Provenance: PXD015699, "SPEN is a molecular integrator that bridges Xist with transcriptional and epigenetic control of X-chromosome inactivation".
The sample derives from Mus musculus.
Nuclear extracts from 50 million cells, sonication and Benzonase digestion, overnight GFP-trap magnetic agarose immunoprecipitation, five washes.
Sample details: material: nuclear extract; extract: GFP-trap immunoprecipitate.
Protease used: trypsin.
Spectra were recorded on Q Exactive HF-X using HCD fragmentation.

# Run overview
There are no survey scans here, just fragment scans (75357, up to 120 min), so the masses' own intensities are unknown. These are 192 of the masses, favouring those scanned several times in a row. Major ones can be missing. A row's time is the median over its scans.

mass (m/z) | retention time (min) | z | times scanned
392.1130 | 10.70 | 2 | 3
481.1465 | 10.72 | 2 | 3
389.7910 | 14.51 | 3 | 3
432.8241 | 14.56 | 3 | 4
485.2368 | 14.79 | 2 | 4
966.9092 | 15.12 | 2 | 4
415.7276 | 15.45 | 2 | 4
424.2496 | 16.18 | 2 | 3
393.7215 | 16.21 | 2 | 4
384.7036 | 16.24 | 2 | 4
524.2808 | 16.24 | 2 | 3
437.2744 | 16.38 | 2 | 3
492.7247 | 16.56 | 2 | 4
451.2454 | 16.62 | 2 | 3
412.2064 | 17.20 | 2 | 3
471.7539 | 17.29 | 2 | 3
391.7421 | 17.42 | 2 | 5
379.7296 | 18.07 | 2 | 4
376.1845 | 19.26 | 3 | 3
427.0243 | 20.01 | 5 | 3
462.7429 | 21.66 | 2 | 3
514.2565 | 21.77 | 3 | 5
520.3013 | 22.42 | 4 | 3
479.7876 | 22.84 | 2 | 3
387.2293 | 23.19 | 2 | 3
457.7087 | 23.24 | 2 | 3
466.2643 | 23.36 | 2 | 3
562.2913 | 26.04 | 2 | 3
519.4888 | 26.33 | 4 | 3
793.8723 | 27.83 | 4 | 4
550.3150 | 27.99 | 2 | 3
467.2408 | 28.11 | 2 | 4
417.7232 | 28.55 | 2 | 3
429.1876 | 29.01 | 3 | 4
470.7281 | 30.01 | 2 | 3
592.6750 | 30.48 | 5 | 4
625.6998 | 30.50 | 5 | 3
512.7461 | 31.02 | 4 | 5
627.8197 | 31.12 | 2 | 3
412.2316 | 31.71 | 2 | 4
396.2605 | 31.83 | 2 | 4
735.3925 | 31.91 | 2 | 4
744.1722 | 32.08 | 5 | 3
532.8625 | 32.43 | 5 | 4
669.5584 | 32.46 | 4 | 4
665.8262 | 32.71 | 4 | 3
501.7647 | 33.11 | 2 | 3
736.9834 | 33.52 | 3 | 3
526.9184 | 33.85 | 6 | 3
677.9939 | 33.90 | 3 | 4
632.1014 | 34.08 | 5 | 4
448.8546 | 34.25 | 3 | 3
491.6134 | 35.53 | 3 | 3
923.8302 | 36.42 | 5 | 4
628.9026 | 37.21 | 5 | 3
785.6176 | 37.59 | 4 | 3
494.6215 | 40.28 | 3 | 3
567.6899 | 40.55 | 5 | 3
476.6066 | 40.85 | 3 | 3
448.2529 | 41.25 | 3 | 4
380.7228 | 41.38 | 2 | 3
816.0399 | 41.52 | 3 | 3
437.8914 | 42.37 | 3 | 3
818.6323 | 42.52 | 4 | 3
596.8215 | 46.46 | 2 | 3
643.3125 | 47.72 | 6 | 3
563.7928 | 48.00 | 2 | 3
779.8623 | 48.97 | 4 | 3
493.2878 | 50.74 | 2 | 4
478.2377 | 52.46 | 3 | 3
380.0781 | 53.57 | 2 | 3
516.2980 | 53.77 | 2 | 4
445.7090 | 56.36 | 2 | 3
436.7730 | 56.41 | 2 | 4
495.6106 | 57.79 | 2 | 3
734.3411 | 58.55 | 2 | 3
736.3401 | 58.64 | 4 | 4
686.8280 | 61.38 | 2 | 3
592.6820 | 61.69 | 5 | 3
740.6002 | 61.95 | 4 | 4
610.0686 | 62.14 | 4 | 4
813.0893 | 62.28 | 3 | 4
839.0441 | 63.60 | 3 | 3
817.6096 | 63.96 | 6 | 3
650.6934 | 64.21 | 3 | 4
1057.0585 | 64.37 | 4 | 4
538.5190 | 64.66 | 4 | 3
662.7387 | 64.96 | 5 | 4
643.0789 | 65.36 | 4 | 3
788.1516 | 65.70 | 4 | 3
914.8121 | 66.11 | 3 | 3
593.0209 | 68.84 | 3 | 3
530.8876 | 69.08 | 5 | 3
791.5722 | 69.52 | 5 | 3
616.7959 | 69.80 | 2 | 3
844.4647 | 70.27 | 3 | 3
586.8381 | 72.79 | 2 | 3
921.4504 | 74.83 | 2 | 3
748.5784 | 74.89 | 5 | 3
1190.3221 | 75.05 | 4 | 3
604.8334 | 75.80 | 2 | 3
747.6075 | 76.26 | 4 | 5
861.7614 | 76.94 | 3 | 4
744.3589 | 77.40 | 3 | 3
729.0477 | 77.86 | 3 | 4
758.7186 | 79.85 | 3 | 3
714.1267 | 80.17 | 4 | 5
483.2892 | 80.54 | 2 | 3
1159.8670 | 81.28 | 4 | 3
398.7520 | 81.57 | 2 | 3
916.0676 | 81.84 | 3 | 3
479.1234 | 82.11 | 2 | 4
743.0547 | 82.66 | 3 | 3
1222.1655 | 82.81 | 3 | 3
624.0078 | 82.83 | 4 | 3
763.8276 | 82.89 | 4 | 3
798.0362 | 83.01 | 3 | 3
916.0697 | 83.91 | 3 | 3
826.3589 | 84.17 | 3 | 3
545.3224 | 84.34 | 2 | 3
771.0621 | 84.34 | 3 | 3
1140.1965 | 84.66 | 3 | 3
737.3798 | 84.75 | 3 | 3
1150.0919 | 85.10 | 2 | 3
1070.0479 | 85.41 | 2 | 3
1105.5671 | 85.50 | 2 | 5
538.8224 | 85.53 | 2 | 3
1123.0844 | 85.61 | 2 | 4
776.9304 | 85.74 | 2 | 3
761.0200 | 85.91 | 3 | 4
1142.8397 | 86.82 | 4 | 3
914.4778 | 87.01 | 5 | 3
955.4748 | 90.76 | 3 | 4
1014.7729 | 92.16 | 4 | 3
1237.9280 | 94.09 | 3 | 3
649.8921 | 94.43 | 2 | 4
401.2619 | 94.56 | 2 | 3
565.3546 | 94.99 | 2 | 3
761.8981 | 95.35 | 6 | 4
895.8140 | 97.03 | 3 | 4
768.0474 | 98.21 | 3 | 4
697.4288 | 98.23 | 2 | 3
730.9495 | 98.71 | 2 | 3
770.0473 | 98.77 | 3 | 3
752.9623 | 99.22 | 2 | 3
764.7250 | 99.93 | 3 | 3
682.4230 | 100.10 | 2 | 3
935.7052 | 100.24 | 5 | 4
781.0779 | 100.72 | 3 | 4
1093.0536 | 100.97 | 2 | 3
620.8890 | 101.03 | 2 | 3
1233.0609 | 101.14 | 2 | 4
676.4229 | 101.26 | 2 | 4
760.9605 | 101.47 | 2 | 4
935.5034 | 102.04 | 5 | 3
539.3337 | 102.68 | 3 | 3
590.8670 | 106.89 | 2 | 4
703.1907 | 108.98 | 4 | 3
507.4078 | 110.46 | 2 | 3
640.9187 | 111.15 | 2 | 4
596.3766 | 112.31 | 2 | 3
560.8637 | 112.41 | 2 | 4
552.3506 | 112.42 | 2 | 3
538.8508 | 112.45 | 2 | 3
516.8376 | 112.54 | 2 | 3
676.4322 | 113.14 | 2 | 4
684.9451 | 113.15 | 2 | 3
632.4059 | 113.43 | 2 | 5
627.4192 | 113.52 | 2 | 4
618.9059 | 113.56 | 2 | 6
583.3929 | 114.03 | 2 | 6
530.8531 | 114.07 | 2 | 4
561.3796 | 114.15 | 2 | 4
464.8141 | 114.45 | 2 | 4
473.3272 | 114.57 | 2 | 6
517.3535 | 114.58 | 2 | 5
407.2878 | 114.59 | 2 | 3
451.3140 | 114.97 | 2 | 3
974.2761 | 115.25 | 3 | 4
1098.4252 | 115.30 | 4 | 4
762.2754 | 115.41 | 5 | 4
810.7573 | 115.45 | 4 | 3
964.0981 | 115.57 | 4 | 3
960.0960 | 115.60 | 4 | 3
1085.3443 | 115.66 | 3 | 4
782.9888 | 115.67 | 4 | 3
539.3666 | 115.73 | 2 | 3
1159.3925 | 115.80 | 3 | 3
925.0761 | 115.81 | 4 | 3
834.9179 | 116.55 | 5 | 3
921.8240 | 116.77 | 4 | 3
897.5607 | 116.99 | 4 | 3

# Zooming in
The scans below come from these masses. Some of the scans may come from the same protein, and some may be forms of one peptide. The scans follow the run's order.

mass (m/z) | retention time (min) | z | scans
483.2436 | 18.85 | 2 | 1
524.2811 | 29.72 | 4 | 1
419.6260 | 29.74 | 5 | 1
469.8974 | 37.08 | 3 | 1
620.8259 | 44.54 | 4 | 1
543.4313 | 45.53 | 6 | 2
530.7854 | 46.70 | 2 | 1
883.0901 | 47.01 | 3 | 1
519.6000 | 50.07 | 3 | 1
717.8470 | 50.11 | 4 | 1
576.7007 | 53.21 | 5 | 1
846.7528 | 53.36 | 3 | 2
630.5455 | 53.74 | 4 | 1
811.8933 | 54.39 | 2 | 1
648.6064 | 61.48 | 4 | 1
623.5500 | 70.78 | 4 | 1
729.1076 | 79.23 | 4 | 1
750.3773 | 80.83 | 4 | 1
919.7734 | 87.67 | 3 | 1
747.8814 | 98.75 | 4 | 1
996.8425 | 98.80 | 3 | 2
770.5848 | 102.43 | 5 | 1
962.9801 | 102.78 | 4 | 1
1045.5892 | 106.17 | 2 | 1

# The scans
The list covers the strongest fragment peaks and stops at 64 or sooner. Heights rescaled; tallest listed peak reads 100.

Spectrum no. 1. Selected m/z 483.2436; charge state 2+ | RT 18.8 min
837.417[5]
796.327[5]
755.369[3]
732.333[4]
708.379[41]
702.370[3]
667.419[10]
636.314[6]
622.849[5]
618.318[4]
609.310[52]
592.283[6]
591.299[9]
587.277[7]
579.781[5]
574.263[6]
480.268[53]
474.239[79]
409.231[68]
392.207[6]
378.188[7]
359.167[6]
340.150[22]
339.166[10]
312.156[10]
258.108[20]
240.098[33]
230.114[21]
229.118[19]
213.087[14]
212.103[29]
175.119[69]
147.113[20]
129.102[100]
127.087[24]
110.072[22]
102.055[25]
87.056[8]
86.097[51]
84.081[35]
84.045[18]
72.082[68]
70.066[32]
Proposed peptide: QEVEAPHR
Estimated confidence: 99%
What each peak is:
precursor-H2O++	474.239
y1	175.119
y3	409.231
imm. V	72.082
y4	480.268
y5	609.310
y6	708.379
b2-H2O	240.098
imm. P	70.066
imm. E	102.055
imm. H	110.072
b3-NH3	340.150
a2	230.114
b2	258.108
int. EV	229.118
imm. E-H2O	84.045
b3-H2O	339.166
y5-H2O	591.299
y3-NH3	392.207
y5-NH3	592.283
y7	837.417

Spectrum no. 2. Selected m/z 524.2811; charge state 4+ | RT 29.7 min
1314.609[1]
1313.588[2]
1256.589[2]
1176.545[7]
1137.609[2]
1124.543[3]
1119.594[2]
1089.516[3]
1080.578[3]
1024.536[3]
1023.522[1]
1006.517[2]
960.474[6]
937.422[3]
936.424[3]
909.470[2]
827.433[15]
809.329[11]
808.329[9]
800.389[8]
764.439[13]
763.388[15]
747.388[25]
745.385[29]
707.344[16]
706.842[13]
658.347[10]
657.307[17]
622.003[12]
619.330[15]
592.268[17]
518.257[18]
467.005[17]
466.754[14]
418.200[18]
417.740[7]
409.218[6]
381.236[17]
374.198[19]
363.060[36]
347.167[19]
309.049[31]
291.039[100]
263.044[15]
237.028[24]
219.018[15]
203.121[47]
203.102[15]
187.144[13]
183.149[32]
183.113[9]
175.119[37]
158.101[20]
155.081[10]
Proposed peptide: MVPIKIVHSESQPEKESR
Estimated confidence: 99%
What each peak is:
a2	203.121
y1	175.119
y6	745.385
y16++++ isotope	467.005
y11++	657.307
y12++ isotope	707.344
y14++	827.433
y13++	763.388
y16++++	466.754
y12++	706.842
y16+++	622.003
y10	1176.545
y8	960.474
y9	1089.516

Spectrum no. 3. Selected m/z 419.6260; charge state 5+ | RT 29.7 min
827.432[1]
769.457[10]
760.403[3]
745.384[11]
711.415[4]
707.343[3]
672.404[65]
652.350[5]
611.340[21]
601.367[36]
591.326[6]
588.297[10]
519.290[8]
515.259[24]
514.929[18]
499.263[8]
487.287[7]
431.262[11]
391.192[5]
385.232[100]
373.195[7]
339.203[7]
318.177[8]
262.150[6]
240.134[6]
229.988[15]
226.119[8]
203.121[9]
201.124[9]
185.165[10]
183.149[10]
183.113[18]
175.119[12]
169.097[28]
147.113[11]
Same neutral mass as scan 2, at another charge and at about the same time. The peaks in common include scan 2's y1, y6 and y14++.
Proposed peptide: MVPIKIVHSESQPEKESR
Estimated confidence: 90%
What each peak is:
b11++	611.340
y1	175.119
y6	745.384
a2	203.121
y4	519.290
y6++	373.195
y2	262.150
y3	391.192
y14++	827.432

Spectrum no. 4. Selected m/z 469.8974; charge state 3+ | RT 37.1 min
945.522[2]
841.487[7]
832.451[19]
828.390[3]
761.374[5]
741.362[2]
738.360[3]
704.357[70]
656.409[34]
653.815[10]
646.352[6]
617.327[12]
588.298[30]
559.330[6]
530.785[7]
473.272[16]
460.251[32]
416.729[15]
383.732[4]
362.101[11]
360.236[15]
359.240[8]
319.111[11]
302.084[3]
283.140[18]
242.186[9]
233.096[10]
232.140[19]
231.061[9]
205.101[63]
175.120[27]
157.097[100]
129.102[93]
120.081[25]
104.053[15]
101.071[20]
Proposed peptide: TMDDLKSEELAR
Estimated confidence: 99%
What each peak is:
y6	704.357
a2	205.101
y10++	588.298
y1	175.120
y7	832.451
y8++	473.272
imm. M	104.053
y7++	416.729
y5	617.327
int. MDD	362.101
b2	233.096
y11++	653.815
int. LK	242.186
int. DD	231.061
y3	359.240
y9++	530.785

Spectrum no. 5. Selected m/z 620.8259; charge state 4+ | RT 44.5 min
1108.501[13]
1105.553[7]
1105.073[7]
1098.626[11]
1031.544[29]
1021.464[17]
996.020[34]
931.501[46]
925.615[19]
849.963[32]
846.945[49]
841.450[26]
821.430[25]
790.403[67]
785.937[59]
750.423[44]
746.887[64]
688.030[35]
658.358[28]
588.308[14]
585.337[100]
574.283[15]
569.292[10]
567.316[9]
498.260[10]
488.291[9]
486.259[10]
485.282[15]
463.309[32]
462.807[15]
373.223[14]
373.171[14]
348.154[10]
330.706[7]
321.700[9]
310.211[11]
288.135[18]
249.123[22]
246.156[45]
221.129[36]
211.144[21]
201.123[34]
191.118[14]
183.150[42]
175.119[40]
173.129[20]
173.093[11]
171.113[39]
Proposed peptide: LGTFAEYQASWKEQKKPLEAR
Estimated confidence: 99%
What each peak is:
y5	585.337
y13++	785.937
y15++	931.501
y2	246.156
y12++	750.423
int. PL-CO	183.150
y1	175.119
b2	171.113
int. TF-CO	221.129
y17+++	688.030
y16++	996.020
y14++	849.963
y17++	1031.544
y14-NH3++	841.450
int. TF	249.123
int. PL	211.144
y9	1098.626
int. FAE	348.154
y18++	1105.073

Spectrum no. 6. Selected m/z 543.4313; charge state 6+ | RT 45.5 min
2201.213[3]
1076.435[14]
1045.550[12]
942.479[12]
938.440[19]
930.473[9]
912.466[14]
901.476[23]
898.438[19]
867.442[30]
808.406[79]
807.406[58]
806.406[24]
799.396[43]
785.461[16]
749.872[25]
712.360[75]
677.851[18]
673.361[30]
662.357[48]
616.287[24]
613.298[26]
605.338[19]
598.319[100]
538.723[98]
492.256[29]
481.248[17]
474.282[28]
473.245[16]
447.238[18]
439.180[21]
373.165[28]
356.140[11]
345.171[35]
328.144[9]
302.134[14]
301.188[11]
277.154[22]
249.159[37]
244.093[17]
Proposed peptide: SSGRYHSADDILDAGLDQQQRPQYIHER
Estimated confidence: 60%
What each peak is:
b10++	538.723
y12++	799.396
y10++	677.851
b10	1076.435
y7	942.479

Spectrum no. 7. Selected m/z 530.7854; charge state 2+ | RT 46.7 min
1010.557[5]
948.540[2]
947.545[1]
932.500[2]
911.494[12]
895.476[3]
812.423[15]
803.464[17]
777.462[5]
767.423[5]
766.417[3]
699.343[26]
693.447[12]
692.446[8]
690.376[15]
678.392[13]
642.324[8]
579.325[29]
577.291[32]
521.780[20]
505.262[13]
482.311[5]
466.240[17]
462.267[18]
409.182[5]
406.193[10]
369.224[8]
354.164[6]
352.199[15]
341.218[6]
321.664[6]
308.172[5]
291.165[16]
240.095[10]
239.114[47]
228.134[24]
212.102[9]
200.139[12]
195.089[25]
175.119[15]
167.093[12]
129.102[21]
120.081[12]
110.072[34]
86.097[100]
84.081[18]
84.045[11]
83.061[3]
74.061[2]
Proposed peptide: QELIDSISR
Estimated confidence: 99%
What each peak is:
imm. L/I	86.097
y5	577.291
precursor-H2O++	521.780
y4	462.267
y7	803.464
y1	175.119
y6	690.376
imm. E-H2O	84.045
b2-H2O	240.095
b3-NH3	354.164
y8	932.500
Probable co-eluting peptide: SPGRSPLAQPILPPR, charge 3, m/z 529.31; its peaks: y3 369.224, y4 482.311, y6 692.446, b8 766.417

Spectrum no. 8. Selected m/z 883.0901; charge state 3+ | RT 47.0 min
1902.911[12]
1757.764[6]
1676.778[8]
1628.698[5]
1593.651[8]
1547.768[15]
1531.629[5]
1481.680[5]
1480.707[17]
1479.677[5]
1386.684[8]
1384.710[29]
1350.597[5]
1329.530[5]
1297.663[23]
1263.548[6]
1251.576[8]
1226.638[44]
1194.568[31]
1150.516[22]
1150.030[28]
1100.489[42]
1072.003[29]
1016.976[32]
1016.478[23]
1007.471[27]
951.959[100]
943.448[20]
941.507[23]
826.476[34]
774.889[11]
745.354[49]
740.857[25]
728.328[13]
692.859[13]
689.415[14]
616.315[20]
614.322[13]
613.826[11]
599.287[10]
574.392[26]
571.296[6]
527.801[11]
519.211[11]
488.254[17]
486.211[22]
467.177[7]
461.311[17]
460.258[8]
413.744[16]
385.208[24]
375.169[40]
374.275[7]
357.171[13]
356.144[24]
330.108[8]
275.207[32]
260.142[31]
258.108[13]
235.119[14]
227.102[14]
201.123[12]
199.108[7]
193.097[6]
Proposed peptide: MKDLQEPEEYSAGDLDHDLSVKK
Estimated confidence: 99%
What each peak is:
y17++	951.959
b6	745.354
y11	1226.638
b9	1100.489
b3	375.169
y7	826.476
y2	275.207
y18++ isotope	1016.976
y21++	1194.568
b2	260.142
y19-NH3++	1072.003
y13	1384.710
y18-H2O++	1007.471
y5	574.392
int. EPE	356.144
y8	941.507
y18++	1016.478
y12	1297.663
y17-NH3++	943.448
b5	616.315
b4	488.254
y4	461.311
y7++	413.744
y14	1547.768
int. EP	227.102
y6	689.415
y13++	692.859
b6-NH3	728.328
int. QE	258.108
y11++ isotope	614.322
int. LS	201.123
y17	1902.911
y11++	613.826
int. PEEY	519.211
y9++	527.801
b5-NH3	599.287
b14	1593.651
a4	460.258
int. EP-CO	199.108
y3	374.275
b10	1263.548
b11	1350.597

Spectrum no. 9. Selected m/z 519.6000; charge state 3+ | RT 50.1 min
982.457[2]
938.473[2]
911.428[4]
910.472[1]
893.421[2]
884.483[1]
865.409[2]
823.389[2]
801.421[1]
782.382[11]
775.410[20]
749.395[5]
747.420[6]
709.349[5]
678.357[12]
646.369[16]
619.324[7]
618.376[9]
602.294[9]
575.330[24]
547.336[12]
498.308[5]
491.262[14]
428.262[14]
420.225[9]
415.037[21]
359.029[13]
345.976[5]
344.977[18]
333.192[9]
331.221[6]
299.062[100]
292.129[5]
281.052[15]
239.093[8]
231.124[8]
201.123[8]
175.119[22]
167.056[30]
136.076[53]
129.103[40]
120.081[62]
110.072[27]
Proposed peptide: RLGTFAEYQASWK
Estimated confidence: 99%
What each peak is:
imm. F	120.081
imm. Y	136.076
y1-H2O	129.103
b5	575.330
b7	775.410
b6	646.369
y4	491.262
b4	428.262
a5	547.336
y6	782.382
a6	618.376
y3	420.225
y2	333.192
y5-NH3	602.294
y5	619.324
a7	747.420
y7	911.428
y7-H2O	893.421
b8	938.473
y8	982.457

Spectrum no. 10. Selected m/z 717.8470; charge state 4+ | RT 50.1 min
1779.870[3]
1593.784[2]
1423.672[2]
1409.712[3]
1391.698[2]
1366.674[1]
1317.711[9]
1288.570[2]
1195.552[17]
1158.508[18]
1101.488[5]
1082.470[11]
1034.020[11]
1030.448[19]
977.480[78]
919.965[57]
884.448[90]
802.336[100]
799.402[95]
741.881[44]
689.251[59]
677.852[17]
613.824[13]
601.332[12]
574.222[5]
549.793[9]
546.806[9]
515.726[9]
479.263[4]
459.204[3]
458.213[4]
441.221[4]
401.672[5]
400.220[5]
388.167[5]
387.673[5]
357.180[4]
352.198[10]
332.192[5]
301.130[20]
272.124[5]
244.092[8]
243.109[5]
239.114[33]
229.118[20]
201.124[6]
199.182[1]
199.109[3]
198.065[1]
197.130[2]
Proposed peptide: YHSADDILDAGLDQQQRPQYIHER
Estimated confidence: 99%
What each peak is:
b7	802.336
y12++	799.402
y14++	884.448
y16++	977.480
b6	689.251
y15++	919.965
y11++	741.881
b2	301.130
int. DI	229.118
b9	1030.448
b11	1158.508
y10++	677.852
y9++	613.824
y17++	1034.020
b9++	515.726
y8++	549.793
int. DQ	244.092
int. DI-CO	201.124
b5	574.222
b10	1101.488
b7++	401.672
b8++	458.213
y3	441.221
b4	459.204

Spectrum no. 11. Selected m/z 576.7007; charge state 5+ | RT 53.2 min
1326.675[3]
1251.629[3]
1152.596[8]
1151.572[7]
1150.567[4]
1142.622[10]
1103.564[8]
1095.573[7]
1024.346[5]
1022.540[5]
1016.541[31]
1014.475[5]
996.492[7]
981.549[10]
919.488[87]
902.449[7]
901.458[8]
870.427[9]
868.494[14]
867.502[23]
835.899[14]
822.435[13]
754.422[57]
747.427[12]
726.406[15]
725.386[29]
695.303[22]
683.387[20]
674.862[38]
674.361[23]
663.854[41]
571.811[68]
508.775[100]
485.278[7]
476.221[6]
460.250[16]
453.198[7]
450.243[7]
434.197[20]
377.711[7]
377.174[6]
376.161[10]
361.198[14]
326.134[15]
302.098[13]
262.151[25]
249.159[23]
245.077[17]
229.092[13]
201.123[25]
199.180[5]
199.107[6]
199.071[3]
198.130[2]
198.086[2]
Proposed peptide: LARVENALNNLDDNPSPGDRQSLLEK at M+1
Estimated confidence: 90%
What each peak is:
y10++	571.811
b7	754.422
y12++	663.854
b8	867.502
b6	683.387
y15++	835.899
y10	1142.622
b9	981.549
b7++	377.711
b10	1095.573
y12	1326.675

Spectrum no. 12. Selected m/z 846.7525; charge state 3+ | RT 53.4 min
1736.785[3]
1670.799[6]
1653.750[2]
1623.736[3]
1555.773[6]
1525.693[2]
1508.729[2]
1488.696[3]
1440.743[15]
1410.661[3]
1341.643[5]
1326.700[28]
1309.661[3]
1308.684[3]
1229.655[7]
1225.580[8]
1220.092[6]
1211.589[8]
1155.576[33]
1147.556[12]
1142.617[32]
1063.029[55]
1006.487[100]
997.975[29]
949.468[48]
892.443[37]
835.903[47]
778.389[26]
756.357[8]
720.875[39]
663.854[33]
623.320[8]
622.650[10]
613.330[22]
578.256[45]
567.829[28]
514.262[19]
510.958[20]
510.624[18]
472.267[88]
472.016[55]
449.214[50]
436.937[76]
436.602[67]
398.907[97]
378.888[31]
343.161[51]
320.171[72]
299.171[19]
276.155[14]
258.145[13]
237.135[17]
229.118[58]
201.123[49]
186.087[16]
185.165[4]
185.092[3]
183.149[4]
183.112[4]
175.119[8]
Proposed peptide: VENALNNLDDNPSPGDRQSLLEK
Estimated confidence: 99%
What each peak is:
y18++	1006.487
b2	229.118
y19++	1063.029
b3	343.161
a2	201.123
y17++	949.468
y15++	835.903
y13++	720.875
y16++	892.443
y21++	1155.576
y12++	663.854
y10	1142.617
y18-NH3++	997.975
y12	1326.700
y14++	778.389
int. NAL	299.171
int. NA	186.087
y13	1440.743
y2	276.155
y2-H2O	258.145
b6-H2O	623.320
y22-NH3++	1211.589
y11	1229.655
y22++	1220.092
y14	1555.773
y15	1670.799
y12-H2O	1308.684
int. PS	185.092

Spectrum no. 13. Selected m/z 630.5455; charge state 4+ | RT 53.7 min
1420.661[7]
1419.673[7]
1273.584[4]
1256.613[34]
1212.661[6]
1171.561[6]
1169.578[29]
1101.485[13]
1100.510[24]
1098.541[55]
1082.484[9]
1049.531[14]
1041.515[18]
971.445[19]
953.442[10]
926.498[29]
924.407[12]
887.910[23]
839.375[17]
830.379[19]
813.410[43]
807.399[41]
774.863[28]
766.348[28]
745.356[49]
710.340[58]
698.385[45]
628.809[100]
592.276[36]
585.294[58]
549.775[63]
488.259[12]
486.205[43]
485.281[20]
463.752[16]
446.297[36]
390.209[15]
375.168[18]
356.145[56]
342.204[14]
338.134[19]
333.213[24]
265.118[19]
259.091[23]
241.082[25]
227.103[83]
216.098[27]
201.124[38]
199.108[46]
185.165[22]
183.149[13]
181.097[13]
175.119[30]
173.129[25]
Relative to scan 8, this peptide measures about 128.10 Da lighter. Shared peaks include scan 8's b3, b4 and b6. Shifted by that mass, divided by the ion's charge: scan 8's y4 to 333.213 (y3 here), y5 to 446.297 (y4 here), y7 to 698.385 (y6 here), y8 to 813.410 (y7 here), y9++ to 463.752 (y8++ here).
Proposed peptide: MKDLQEPEEYSAGDLDHDLSVK
Estimated confidence: 99%
What each peak is:
y12++	628.809
int. EP	227.103
y10++	549.775
y11++	585.294
y13++	710.340
int. EPE	356.145
y10	1098.541
b6	745.356
int. EP-CO	199.108
y6	698.385
y7	813.410
int. LS	201.124
y16+++	592.276
y4	446.297
y12	1256.613
y8	926.498
y11	1169.578
y14-NH3++	766.348
y14++	774.863
int. SAG	216.098
int. EE-H2O	241.082
int. LS-CO	173.129
y3	333.213
y16++	887.910
int. EE	259.091
b8	971.445
int. EPE-H2O	338.134
y15-H2O++	830.379
y9	1041.515
b3	375.168
y15++	839.375
y8++	463.752
b4	488.259
b8-H2O	953.442
b9-H2O	1082.484
y13	1419.673

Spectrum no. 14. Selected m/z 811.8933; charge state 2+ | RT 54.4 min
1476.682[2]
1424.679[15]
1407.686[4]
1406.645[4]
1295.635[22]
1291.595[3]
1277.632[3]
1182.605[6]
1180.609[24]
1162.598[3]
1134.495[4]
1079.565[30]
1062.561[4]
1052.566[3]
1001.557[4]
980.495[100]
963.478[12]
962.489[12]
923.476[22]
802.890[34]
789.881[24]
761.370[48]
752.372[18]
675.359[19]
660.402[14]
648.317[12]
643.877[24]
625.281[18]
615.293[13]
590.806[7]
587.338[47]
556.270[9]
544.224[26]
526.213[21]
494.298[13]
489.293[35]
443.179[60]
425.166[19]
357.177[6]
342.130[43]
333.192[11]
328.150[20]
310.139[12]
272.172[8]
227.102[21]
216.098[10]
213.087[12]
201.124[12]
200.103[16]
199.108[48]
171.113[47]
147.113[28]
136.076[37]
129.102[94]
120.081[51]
Proposed peptide: TPEDTVGTFADRWK
Estimated confidence: 99%
What each peak is:
y8	980.495
y1-H2O	129.102
b4	443.179
imm. F	120.081
y13++	761.370
b2	199.108
a2	171.113
int. PED	342.130
y3	489.293
precursor-H2O++	802.890
y9	1079.565
y1	147.113
b5	544.224
y10	1180.609
y11	1295.635
y7	923.476
b5-H2O	526.213
int. PE	227.102
b3	328.150
b4-H2O	425.166
y5	675.359
y13-H2O++	752.372
b6-H2O	625.281
y12	1424.679
y11++	648.317
y8-NH3	963.478
int. TV	201.124
y8-H2O	962.489
b3-H2O	310.139
y2	333.192
y10++	590.806
b11	1134.495
y11-H2O	1277.632
y10-H2O	1162.598
b13	1476.682

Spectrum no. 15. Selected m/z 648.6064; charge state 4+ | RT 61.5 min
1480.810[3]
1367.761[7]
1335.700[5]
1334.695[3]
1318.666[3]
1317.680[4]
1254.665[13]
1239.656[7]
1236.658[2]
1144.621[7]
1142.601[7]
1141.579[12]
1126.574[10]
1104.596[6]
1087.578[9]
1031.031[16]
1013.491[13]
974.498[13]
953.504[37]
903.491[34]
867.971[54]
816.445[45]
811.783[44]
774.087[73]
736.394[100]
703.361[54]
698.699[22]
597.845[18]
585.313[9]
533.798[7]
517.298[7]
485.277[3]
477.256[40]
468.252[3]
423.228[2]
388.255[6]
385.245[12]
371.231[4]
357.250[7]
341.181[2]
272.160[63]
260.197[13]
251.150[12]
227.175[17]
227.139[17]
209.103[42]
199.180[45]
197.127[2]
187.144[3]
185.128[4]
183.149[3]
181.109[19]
Proposed peptide: SALIIEQRELEDKIHLGEEQLK
Estimated confidence: 99%
What each peak is:
y18+++	736.394
y19+++	774.087
b3	272.160
y6	703.361
y7	816.445
int. LI-CO	199.180
y20+++	811.783
y8++	477.256
y8	953.504
y17+++	698.699
y10++	597.845
int. LI	227.175
y2	260.197
b4	385.245
int. IH	251.150
a4	357.250
y4	517.298
y9++	533.798
y3	388.255
int. AL	185.128
y3-NH3	371.231
y8-H2O++	468.252

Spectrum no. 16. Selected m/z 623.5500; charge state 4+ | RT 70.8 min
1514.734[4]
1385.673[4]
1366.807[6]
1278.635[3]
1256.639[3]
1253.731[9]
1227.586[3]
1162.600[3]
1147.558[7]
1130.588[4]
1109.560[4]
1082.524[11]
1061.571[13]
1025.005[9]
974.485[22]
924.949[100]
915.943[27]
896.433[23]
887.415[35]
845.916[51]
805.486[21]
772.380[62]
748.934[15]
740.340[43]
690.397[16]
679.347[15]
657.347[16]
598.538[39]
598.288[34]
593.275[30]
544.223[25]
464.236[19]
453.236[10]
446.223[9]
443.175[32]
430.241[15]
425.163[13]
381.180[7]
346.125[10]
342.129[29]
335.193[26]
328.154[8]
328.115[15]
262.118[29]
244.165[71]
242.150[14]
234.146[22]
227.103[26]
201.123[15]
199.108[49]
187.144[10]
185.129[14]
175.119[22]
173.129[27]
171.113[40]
Against scan 14, the neutral mass is about 868.40 Da heavier. Recurring here: scan 14's b2, b3, b4 and b5. Moved by the same mass, divided by the ion's charge: scan 14's y10++ to 1025.005 (y17++ here), y11++ to 1082.524 (y18++ here).
Proposed peptide: TPEDTVGTFADRWKFFEETSK
Estimated confidence: 99%
What each peak is:
y15++	924.949
y12++	772.380
y13++	845.916
b2	199.108
y6	740.340
a2	171.113
y20++++ isotope	598.538
y7	887.415
y20++++	598.288
b4	443.175
y5	593.275
int. PED	342.129
y15-H2O++	915.943
int. TV-CO	173.129
int. PE	227.103
y3	335.193
b5	544.223
y14++	896.433
y16++	974.485
y2	234.146
y4	464.236
int. EDT-H2O	328.115
y10++	679.347
int. TV	201.123
b4-H2O	425.163
y18++	1082.524
y10+++	453.236
int. EDT	346.125
y4-H2O	446.223
y17++	1025.005
b3	328.154

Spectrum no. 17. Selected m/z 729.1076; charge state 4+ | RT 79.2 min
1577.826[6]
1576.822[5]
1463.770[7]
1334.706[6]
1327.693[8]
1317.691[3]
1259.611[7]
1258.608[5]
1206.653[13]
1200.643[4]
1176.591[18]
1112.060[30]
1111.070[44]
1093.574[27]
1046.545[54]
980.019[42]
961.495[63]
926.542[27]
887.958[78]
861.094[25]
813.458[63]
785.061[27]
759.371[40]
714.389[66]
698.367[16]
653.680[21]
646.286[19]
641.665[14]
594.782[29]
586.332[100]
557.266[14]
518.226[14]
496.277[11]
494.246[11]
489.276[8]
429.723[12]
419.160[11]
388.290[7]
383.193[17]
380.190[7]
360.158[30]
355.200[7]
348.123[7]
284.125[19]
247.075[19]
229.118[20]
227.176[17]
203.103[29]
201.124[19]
Proposed peptide: TTMDLMEGIFPKDEYLLEEAQQRR
Estimated confidence: 90%
What each peak is:
y14++	887.958
y15++	961.495
y17++	1046.545
y18++	1111.070
int. MDL	360.158
b2	203.103
y19++	1176.591
int. TMD	348.123

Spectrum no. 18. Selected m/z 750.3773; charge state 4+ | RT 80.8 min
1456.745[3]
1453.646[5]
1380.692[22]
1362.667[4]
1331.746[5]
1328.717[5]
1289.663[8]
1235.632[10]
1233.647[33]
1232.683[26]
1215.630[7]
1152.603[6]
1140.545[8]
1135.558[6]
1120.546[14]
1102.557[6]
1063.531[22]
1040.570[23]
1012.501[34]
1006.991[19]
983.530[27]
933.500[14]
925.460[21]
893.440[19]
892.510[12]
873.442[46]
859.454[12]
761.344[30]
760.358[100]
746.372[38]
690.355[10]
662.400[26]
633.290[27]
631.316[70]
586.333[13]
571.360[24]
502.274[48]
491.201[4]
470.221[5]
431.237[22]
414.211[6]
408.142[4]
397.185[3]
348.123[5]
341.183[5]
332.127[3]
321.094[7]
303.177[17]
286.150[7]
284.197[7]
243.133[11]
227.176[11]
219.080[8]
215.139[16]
Proposed peptide: IKTTMDLMEGIFPKDEYLLEEAQQR
Estimated confidence: 99%
What each peak is:
y6	760.358
y5	631.316
y4	502.274
y7	873.442
int. PKDEYL	746.372
int. PKDEY	633.290
b12	1380.692
b9	1063.531
y3	431.237
b16++	925.460
b17++	1006.991
y2	303.177
int. LE-CO	215.139
b10	1120.546
int. LL	227.176
int. LE	243.133
b6	690.355
y2-NH3	286.150
y3-NH3	414.211
int. PKD	341.183
int. TMD	348.123
int. DEY	408.142
int. MDLM	491.201
b12-H2O	1362.667
Probable co-eluting peptide: AVITEEFKVPDKMVGFIIGR, charge 3, m/z 750.42; its peaks: b3 284.197, y6 662.400, y8 892.510, y11 1232.683, y12 1331.746

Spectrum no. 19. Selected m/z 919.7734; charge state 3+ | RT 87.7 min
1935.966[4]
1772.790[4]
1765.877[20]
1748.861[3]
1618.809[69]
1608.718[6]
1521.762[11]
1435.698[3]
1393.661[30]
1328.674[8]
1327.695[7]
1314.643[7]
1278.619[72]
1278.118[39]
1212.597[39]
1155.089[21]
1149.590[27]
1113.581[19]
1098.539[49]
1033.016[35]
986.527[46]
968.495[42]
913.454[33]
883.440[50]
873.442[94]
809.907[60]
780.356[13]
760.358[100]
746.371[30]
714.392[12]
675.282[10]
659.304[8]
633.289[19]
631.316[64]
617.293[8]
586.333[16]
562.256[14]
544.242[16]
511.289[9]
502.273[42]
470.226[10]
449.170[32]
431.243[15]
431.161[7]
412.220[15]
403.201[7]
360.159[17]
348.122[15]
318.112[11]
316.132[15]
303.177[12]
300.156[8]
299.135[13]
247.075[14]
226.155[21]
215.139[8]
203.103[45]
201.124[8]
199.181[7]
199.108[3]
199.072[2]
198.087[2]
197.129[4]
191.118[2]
Relative to scan 17, this peptide measures about 156.10 Da lighter. Recurring here: that scan's b2. Shifted by that mass, divided by the ion's charge: scan 17's y14++ to 809.907 (y13++ here), y15++ to 883.440 (y14++ here), y17++ to 968.495 (y16++ here), y18++ to 1033.016 (y17++ here), y19++ to 1098.539 (y18++ here).
Proposed peptide: TTMDLMEGIFPKDEYLLEEAQQR
Estimated confidence: 99%
What each peak is:
y6	760.358
y7	873.442
y21++ isotope	1278.619
y13	1618.809
y5	631.316
y13++	809.907
y14++	883.440
y18++	1098.539
y8	986.527
b2	203.103
y4	502.273
y16++	968.495
y20++	1212.597
y21++	1278.118
y17++	1033.016
b4	449.170
int. PKDEYL	746.371
y11	1393.661
y9	1149.590
int. PK	226.155
y14	1765.877
int. PKDEY	633.289
int. MDL	360.159
b5-H2O	544.242
b3-H2O	316.132
int. TMD	348.122
int. MD	247.075
b5	562.256
y2	303.177
int. MEG	318.112
y12	1521.762
b6-H2O	675.282
int. PKDE	470.226
int. EGI	300.156
b4-H2O	431.161
b14	1608.718
y16	1935.966
y14-NH3	1748.861

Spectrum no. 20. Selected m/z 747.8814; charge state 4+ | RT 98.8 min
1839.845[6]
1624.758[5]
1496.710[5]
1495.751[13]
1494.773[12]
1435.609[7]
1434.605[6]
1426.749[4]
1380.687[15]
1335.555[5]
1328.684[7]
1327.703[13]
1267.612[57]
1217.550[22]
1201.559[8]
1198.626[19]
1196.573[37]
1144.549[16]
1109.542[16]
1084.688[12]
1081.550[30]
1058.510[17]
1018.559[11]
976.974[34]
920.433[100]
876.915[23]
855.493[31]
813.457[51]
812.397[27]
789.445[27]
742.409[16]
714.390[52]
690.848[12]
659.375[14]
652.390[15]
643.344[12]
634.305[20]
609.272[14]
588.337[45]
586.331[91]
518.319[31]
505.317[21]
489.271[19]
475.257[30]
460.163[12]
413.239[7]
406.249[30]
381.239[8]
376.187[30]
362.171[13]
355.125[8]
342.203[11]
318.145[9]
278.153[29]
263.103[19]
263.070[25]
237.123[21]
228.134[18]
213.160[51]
Proposed peptide: IVFDILATYLSEENLADYEHFVKMK
Estimated confidence: 99%
What each peak is:
y15++	920.433
y10	1267.612
b2	213.160
b5	588.337
y9	1196.573
y16++	976.974
b8-H2O	855.493
b4	475.257
y8	1081.550
int. FDI	376.187
y3	406.249
y2	278.153
y13++	812.397
y6	789.445
y14++	876.915
y4	505.317
y10++	634.305
int. FD	263.103
int. FDIL	489.271
int. NL	228.134
y17++	1058.510
y19++	1144.549
y5	652.390
y11	1380.687
int. VFD	362.171
y11++	690.848
b13	1494.773
b9-H2O	1018.559
int. DIL	342.203
int. DILA	413.239
y15	1839.845

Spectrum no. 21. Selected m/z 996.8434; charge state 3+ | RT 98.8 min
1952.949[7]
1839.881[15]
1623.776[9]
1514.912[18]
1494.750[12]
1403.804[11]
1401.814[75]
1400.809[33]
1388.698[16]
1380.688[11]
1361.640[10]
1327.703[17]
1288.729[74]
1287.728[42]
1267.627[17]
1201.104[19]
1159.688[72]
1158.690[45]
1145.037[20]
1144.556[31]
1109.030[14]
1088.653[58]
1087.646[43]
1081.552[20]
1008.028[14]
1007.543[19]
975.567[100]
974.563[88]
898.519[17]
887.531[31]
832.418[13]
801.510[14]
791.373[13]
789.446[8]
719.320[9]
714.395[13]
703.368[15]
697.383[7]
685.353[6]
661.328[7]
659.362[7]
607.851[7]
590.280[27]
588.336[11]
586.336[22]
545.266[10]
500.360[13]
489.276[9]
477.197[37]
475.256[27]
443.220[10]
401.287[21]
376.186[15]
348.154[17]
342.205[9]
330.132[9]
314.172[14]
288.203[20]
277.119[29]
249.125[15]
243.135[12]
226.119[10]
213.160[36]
Same neutral mass as scan 20, at another charge and at about the same time. Recurring here: that scan's b5, b13, y6, y8, y10, y11, y15 and y19++.
Proposed peptide: IVFDILATYLSEENLADYEHFVKMK
Estimated confidence: 99%
What each peak is:
b2	213.160
y19++	1144.556
y9-NH3++	590.280
b4	475.256
y8	1081.552
y20++	1201.104
y10	1267.627
y23++	1388.698
y15	1839.881
y18++	1109.030
b13	1494.750
b5	588.336
y11	1380.688
y13	1623.776
y6	789.446
y16	1952.949
Probable co-eluting peptide: FEAEILEAISSNSVVIIR, charge 2, m/z 995.55; its peaks: b2 277.119, y2 288.203, b3 348.154, y3 401.287, b4 477.197, y4 500.360, b6 703.368, y8 887.531, y9 974.563, y10 1087.646, y11 1158.690, y12 1287.728, y13 1400.809

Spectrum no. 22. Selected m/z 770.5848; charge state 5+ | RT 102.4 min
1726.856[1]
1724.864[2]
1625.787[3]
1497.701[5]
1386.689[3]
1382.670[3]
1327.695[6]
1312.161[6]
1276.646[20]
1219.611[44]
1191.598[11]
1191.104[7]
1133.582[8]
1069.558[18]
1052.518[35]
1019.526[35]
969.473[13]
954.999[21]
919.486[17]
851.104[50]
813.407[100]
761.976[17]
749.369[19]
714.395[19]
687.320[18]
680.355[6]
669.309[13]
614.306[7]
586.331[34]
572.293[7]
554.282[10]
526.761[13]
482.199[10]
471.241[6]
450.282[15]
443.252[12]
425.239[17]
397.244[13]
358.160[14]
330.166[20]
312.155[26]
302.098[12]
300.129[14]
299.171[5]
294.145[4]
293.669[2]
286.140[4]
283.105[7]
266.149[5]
Proposed peptide: ESLLEDIQANNALGDEVEAIVKDVCKPNEFDKFR
Estimated confidence: 99%
What each peak is:
y13++	813.407
y22+++	851.104
y21++	1219.611
y8	1052.518
y17++	1019.526
b3-H2O	312.155
y16++	954.999
b3	330.166
y12++	749.369
b6	687.320
y15++	919.486
b4-H2O	425.239
y3	450.282
int. LED	358.160
int. ANN	300.129
b6-H2O	669.309
y8++	526.761
int. GDE	302.098
b4	443.252
y20++ isotope	1191.598
b5-H2O	554.282
y19++	1133.582
b5	572.293
y20++	1191.104
int. LLED	471.241
int. NAL	299.171
y12	1497.701
int. LGD	286.140
y11	1382.670
y13	1625.787
y14	1724.864

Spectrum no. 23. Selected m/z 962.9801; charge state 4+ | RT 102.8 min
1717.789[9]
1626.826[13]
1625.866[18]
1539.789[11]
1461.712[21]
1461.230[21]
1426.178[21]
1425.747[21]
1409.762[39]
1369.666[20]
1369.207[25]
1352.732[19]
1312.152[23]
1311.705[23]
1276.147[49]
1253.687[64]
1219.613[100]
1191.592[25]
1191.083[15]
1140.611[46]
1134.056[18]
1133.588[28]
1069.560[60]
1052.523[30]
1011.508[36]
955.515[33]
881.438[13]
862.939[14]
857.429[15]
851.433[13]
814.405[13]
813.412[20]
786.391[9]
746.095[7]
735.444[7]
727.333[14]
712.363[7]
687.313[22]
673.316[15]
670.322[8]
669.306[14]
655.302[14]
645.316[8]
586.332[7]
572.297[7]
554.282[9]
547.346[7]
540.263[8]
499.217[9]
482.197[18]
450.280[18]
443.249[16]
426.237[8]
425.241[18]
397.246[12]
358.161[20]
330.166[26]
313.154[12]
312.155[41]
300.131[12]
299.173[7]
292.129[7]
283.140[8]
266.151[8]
Same neutral mass as scan 22, at another charge and at about the same time. Shared peaks include scan 22's b5, b6, y3, y8, y13++, y19++, y20++ and y21++.
Proposed peptide: ESLLEDIQANNALGDEVEAIVKDVCKPNEFDKFR
Estimated confidence: 90%
What each peak is:
y21++	1219.613
y22++	1276.147
b3-H2O	312.155
y8	1052.523
y19++	1133.588
b3	330.166
y20++ isotope	1191.592
b6	687.313
y26++	1461.230
int. LED	358.161
y13++	813.412
b4-H2O	425.241
y3	450.280
b4	443.249
y20++	1191.083
b6-H2O	669.306
y14++	862.939
int. ANN	300.131
b5-H2O	554.282
b5	572.297
int. NAL	299.173
Probable co-eluting peptide: AGATSEGVLANFFNSLLSK, charge 2, m/z 963.50; its peaks: y5 547.346, b8 673.316, y10 1140.611, y11 1253.687

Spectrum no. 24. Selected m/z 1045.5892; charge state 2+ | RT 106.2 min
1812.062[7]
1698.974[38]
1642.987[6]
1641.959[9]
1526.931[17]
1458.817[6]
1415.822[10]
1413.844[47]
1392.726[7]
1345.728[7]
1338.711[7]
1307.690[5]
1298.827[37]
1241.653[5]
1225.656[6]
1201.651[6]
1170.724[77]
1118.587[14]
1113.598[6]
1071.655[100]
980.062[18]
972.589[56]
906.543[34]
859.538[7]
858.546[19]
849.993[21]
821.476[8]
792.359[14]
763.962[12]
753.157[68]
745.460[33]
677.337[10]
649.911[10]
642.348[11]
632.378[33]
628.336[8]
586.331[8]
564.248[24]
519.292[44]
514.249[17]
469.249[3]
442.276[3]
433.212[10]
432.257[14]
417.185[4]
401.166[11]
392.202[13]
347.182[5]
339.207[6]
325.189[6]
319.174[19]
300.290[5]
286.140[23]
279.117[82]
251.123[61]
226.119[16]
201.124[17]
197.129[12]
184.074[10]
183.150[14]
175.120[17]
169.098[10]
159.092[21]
Proposed peptide: MFIGDLDKVVNLLLSLSGR
Estimated confidence: 99%
What each peak is:
y10	1071.655
b2	279.117
y11	1170.724
a2	251.123
y9	972.589
y13	1413.844
y5	519.292
y16	1698.974
y12	1298.827
y17++	906.543
y7	745.460
y6	632.378
b5	564.248
int. IGD	286.140
y16++	849.993
y3	319.174
y8	858.546
y18++	980.062
y1	175.120
y14	1526.931
int. LS	201.124
b10	1118.587
b7	792.359
y4	432.257
b3	392.202
y14++	763.962
int. GDLD	401.166
y12++	649.911
b6	677.337
int. FIGD	433.212
y15	1641.959
y15++	821.476
y17	1812.062
b12	1345.728
b13	1458.817

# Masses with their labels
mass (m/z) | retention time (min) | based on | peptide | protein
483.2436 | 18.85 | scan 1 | QEVEAPHR | Shroom2
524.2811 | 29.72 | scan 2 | MVPIKIVHSESQPEKESR | Shroom2
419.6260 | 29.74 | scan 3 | MVPIKIVHSESQPEKESR | Shroom2
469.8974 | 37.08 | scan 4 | TMDDLKSEELAR | Shroom2
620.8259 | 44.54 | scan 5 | LGTFAEYQASWKEQKKPLEAR | Shroom2
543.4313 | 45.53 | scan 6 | SSGRYHSADDILDAGLDQQQRPQYIHER (uncertain) | Shroom2, if the peptide is right
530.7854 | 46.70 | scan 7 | QELIDSISR | Shroom2
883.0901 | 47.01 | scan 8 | MKDLQEPEEYSAGDLDHDLSVKK | Shroom2
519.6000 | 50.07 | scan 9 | RLGTFAEYQASWK | Shroom2
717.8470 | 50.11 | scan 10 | YHSADDILDAGLDQQQRPQYIHER | Shroom2
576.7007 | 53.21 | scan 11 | LARVENALNNLDDNPSPGDRQSLLEK at M+1 | Shroom2
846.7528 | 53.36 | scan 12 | VENALNNLDDNPSPGDRQSLLEK | Shroom2
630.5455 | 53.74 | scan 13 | MKDLQEPEEYSAGDLDHDLSVK | Shroom2
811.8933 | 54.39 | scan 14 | TPEDTVGTFADRWK | Shroom2
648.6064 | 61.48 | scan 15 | SALIIEQRELEDKIHLGEEQLK | Shroom2
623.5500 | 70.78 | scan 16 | TPEDTVGTFADRWKFFEETSK | Shroom2
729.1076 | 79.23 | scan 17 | TTMDLMEGIFPKDEYLLEEAQQRR | Shroom2
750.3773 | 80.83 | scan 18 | IKTTMDLMEGIFPKDEYLLEEAQQR | Shroom2
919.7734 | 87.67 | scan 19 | TTMDLMEGIFPKDEYLLEEAQQR | Shroom2
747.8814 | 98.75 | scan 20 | IVFDILATYLSEENLADYEHFVKMK | Shroom2
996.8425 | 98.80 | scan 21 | IVFDILATYLSEENLADYEHFVKMK | Shroom2
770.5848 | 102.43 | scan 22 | ESLLEDIQANNALGDEVEAIVKDVCKPNEFDKFR | Shroom2
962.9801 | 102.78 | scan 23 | ESLLEDIQANNALGDEVEAIVKDVCKPNEFDKFR | Shroom2
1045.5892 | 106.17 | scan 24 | MFIGDLDKVVNLLLSLSGR | Shroom2 (or a close relative)

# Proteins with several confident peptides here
- Scans 1, 2, 3, 4, 5, 7, 8, 9, 10, 11, 12, 13, 14, 15, 16, 17, 18, 19, 20, 21, 22, 23 and 24: 20 peptides of Protein Shroom2 (Shroom2, A2ALU4). These scans cover residues 820-840, 907-928, 933-956, 1079-1096, 1136-1143, 1178-1189, 1208-1233, 1280-1311, 1321-1399 and 1423-1469 of its 1481 residues. 1 of the peptides could also come from a close relative. Scan 6 may belong here too.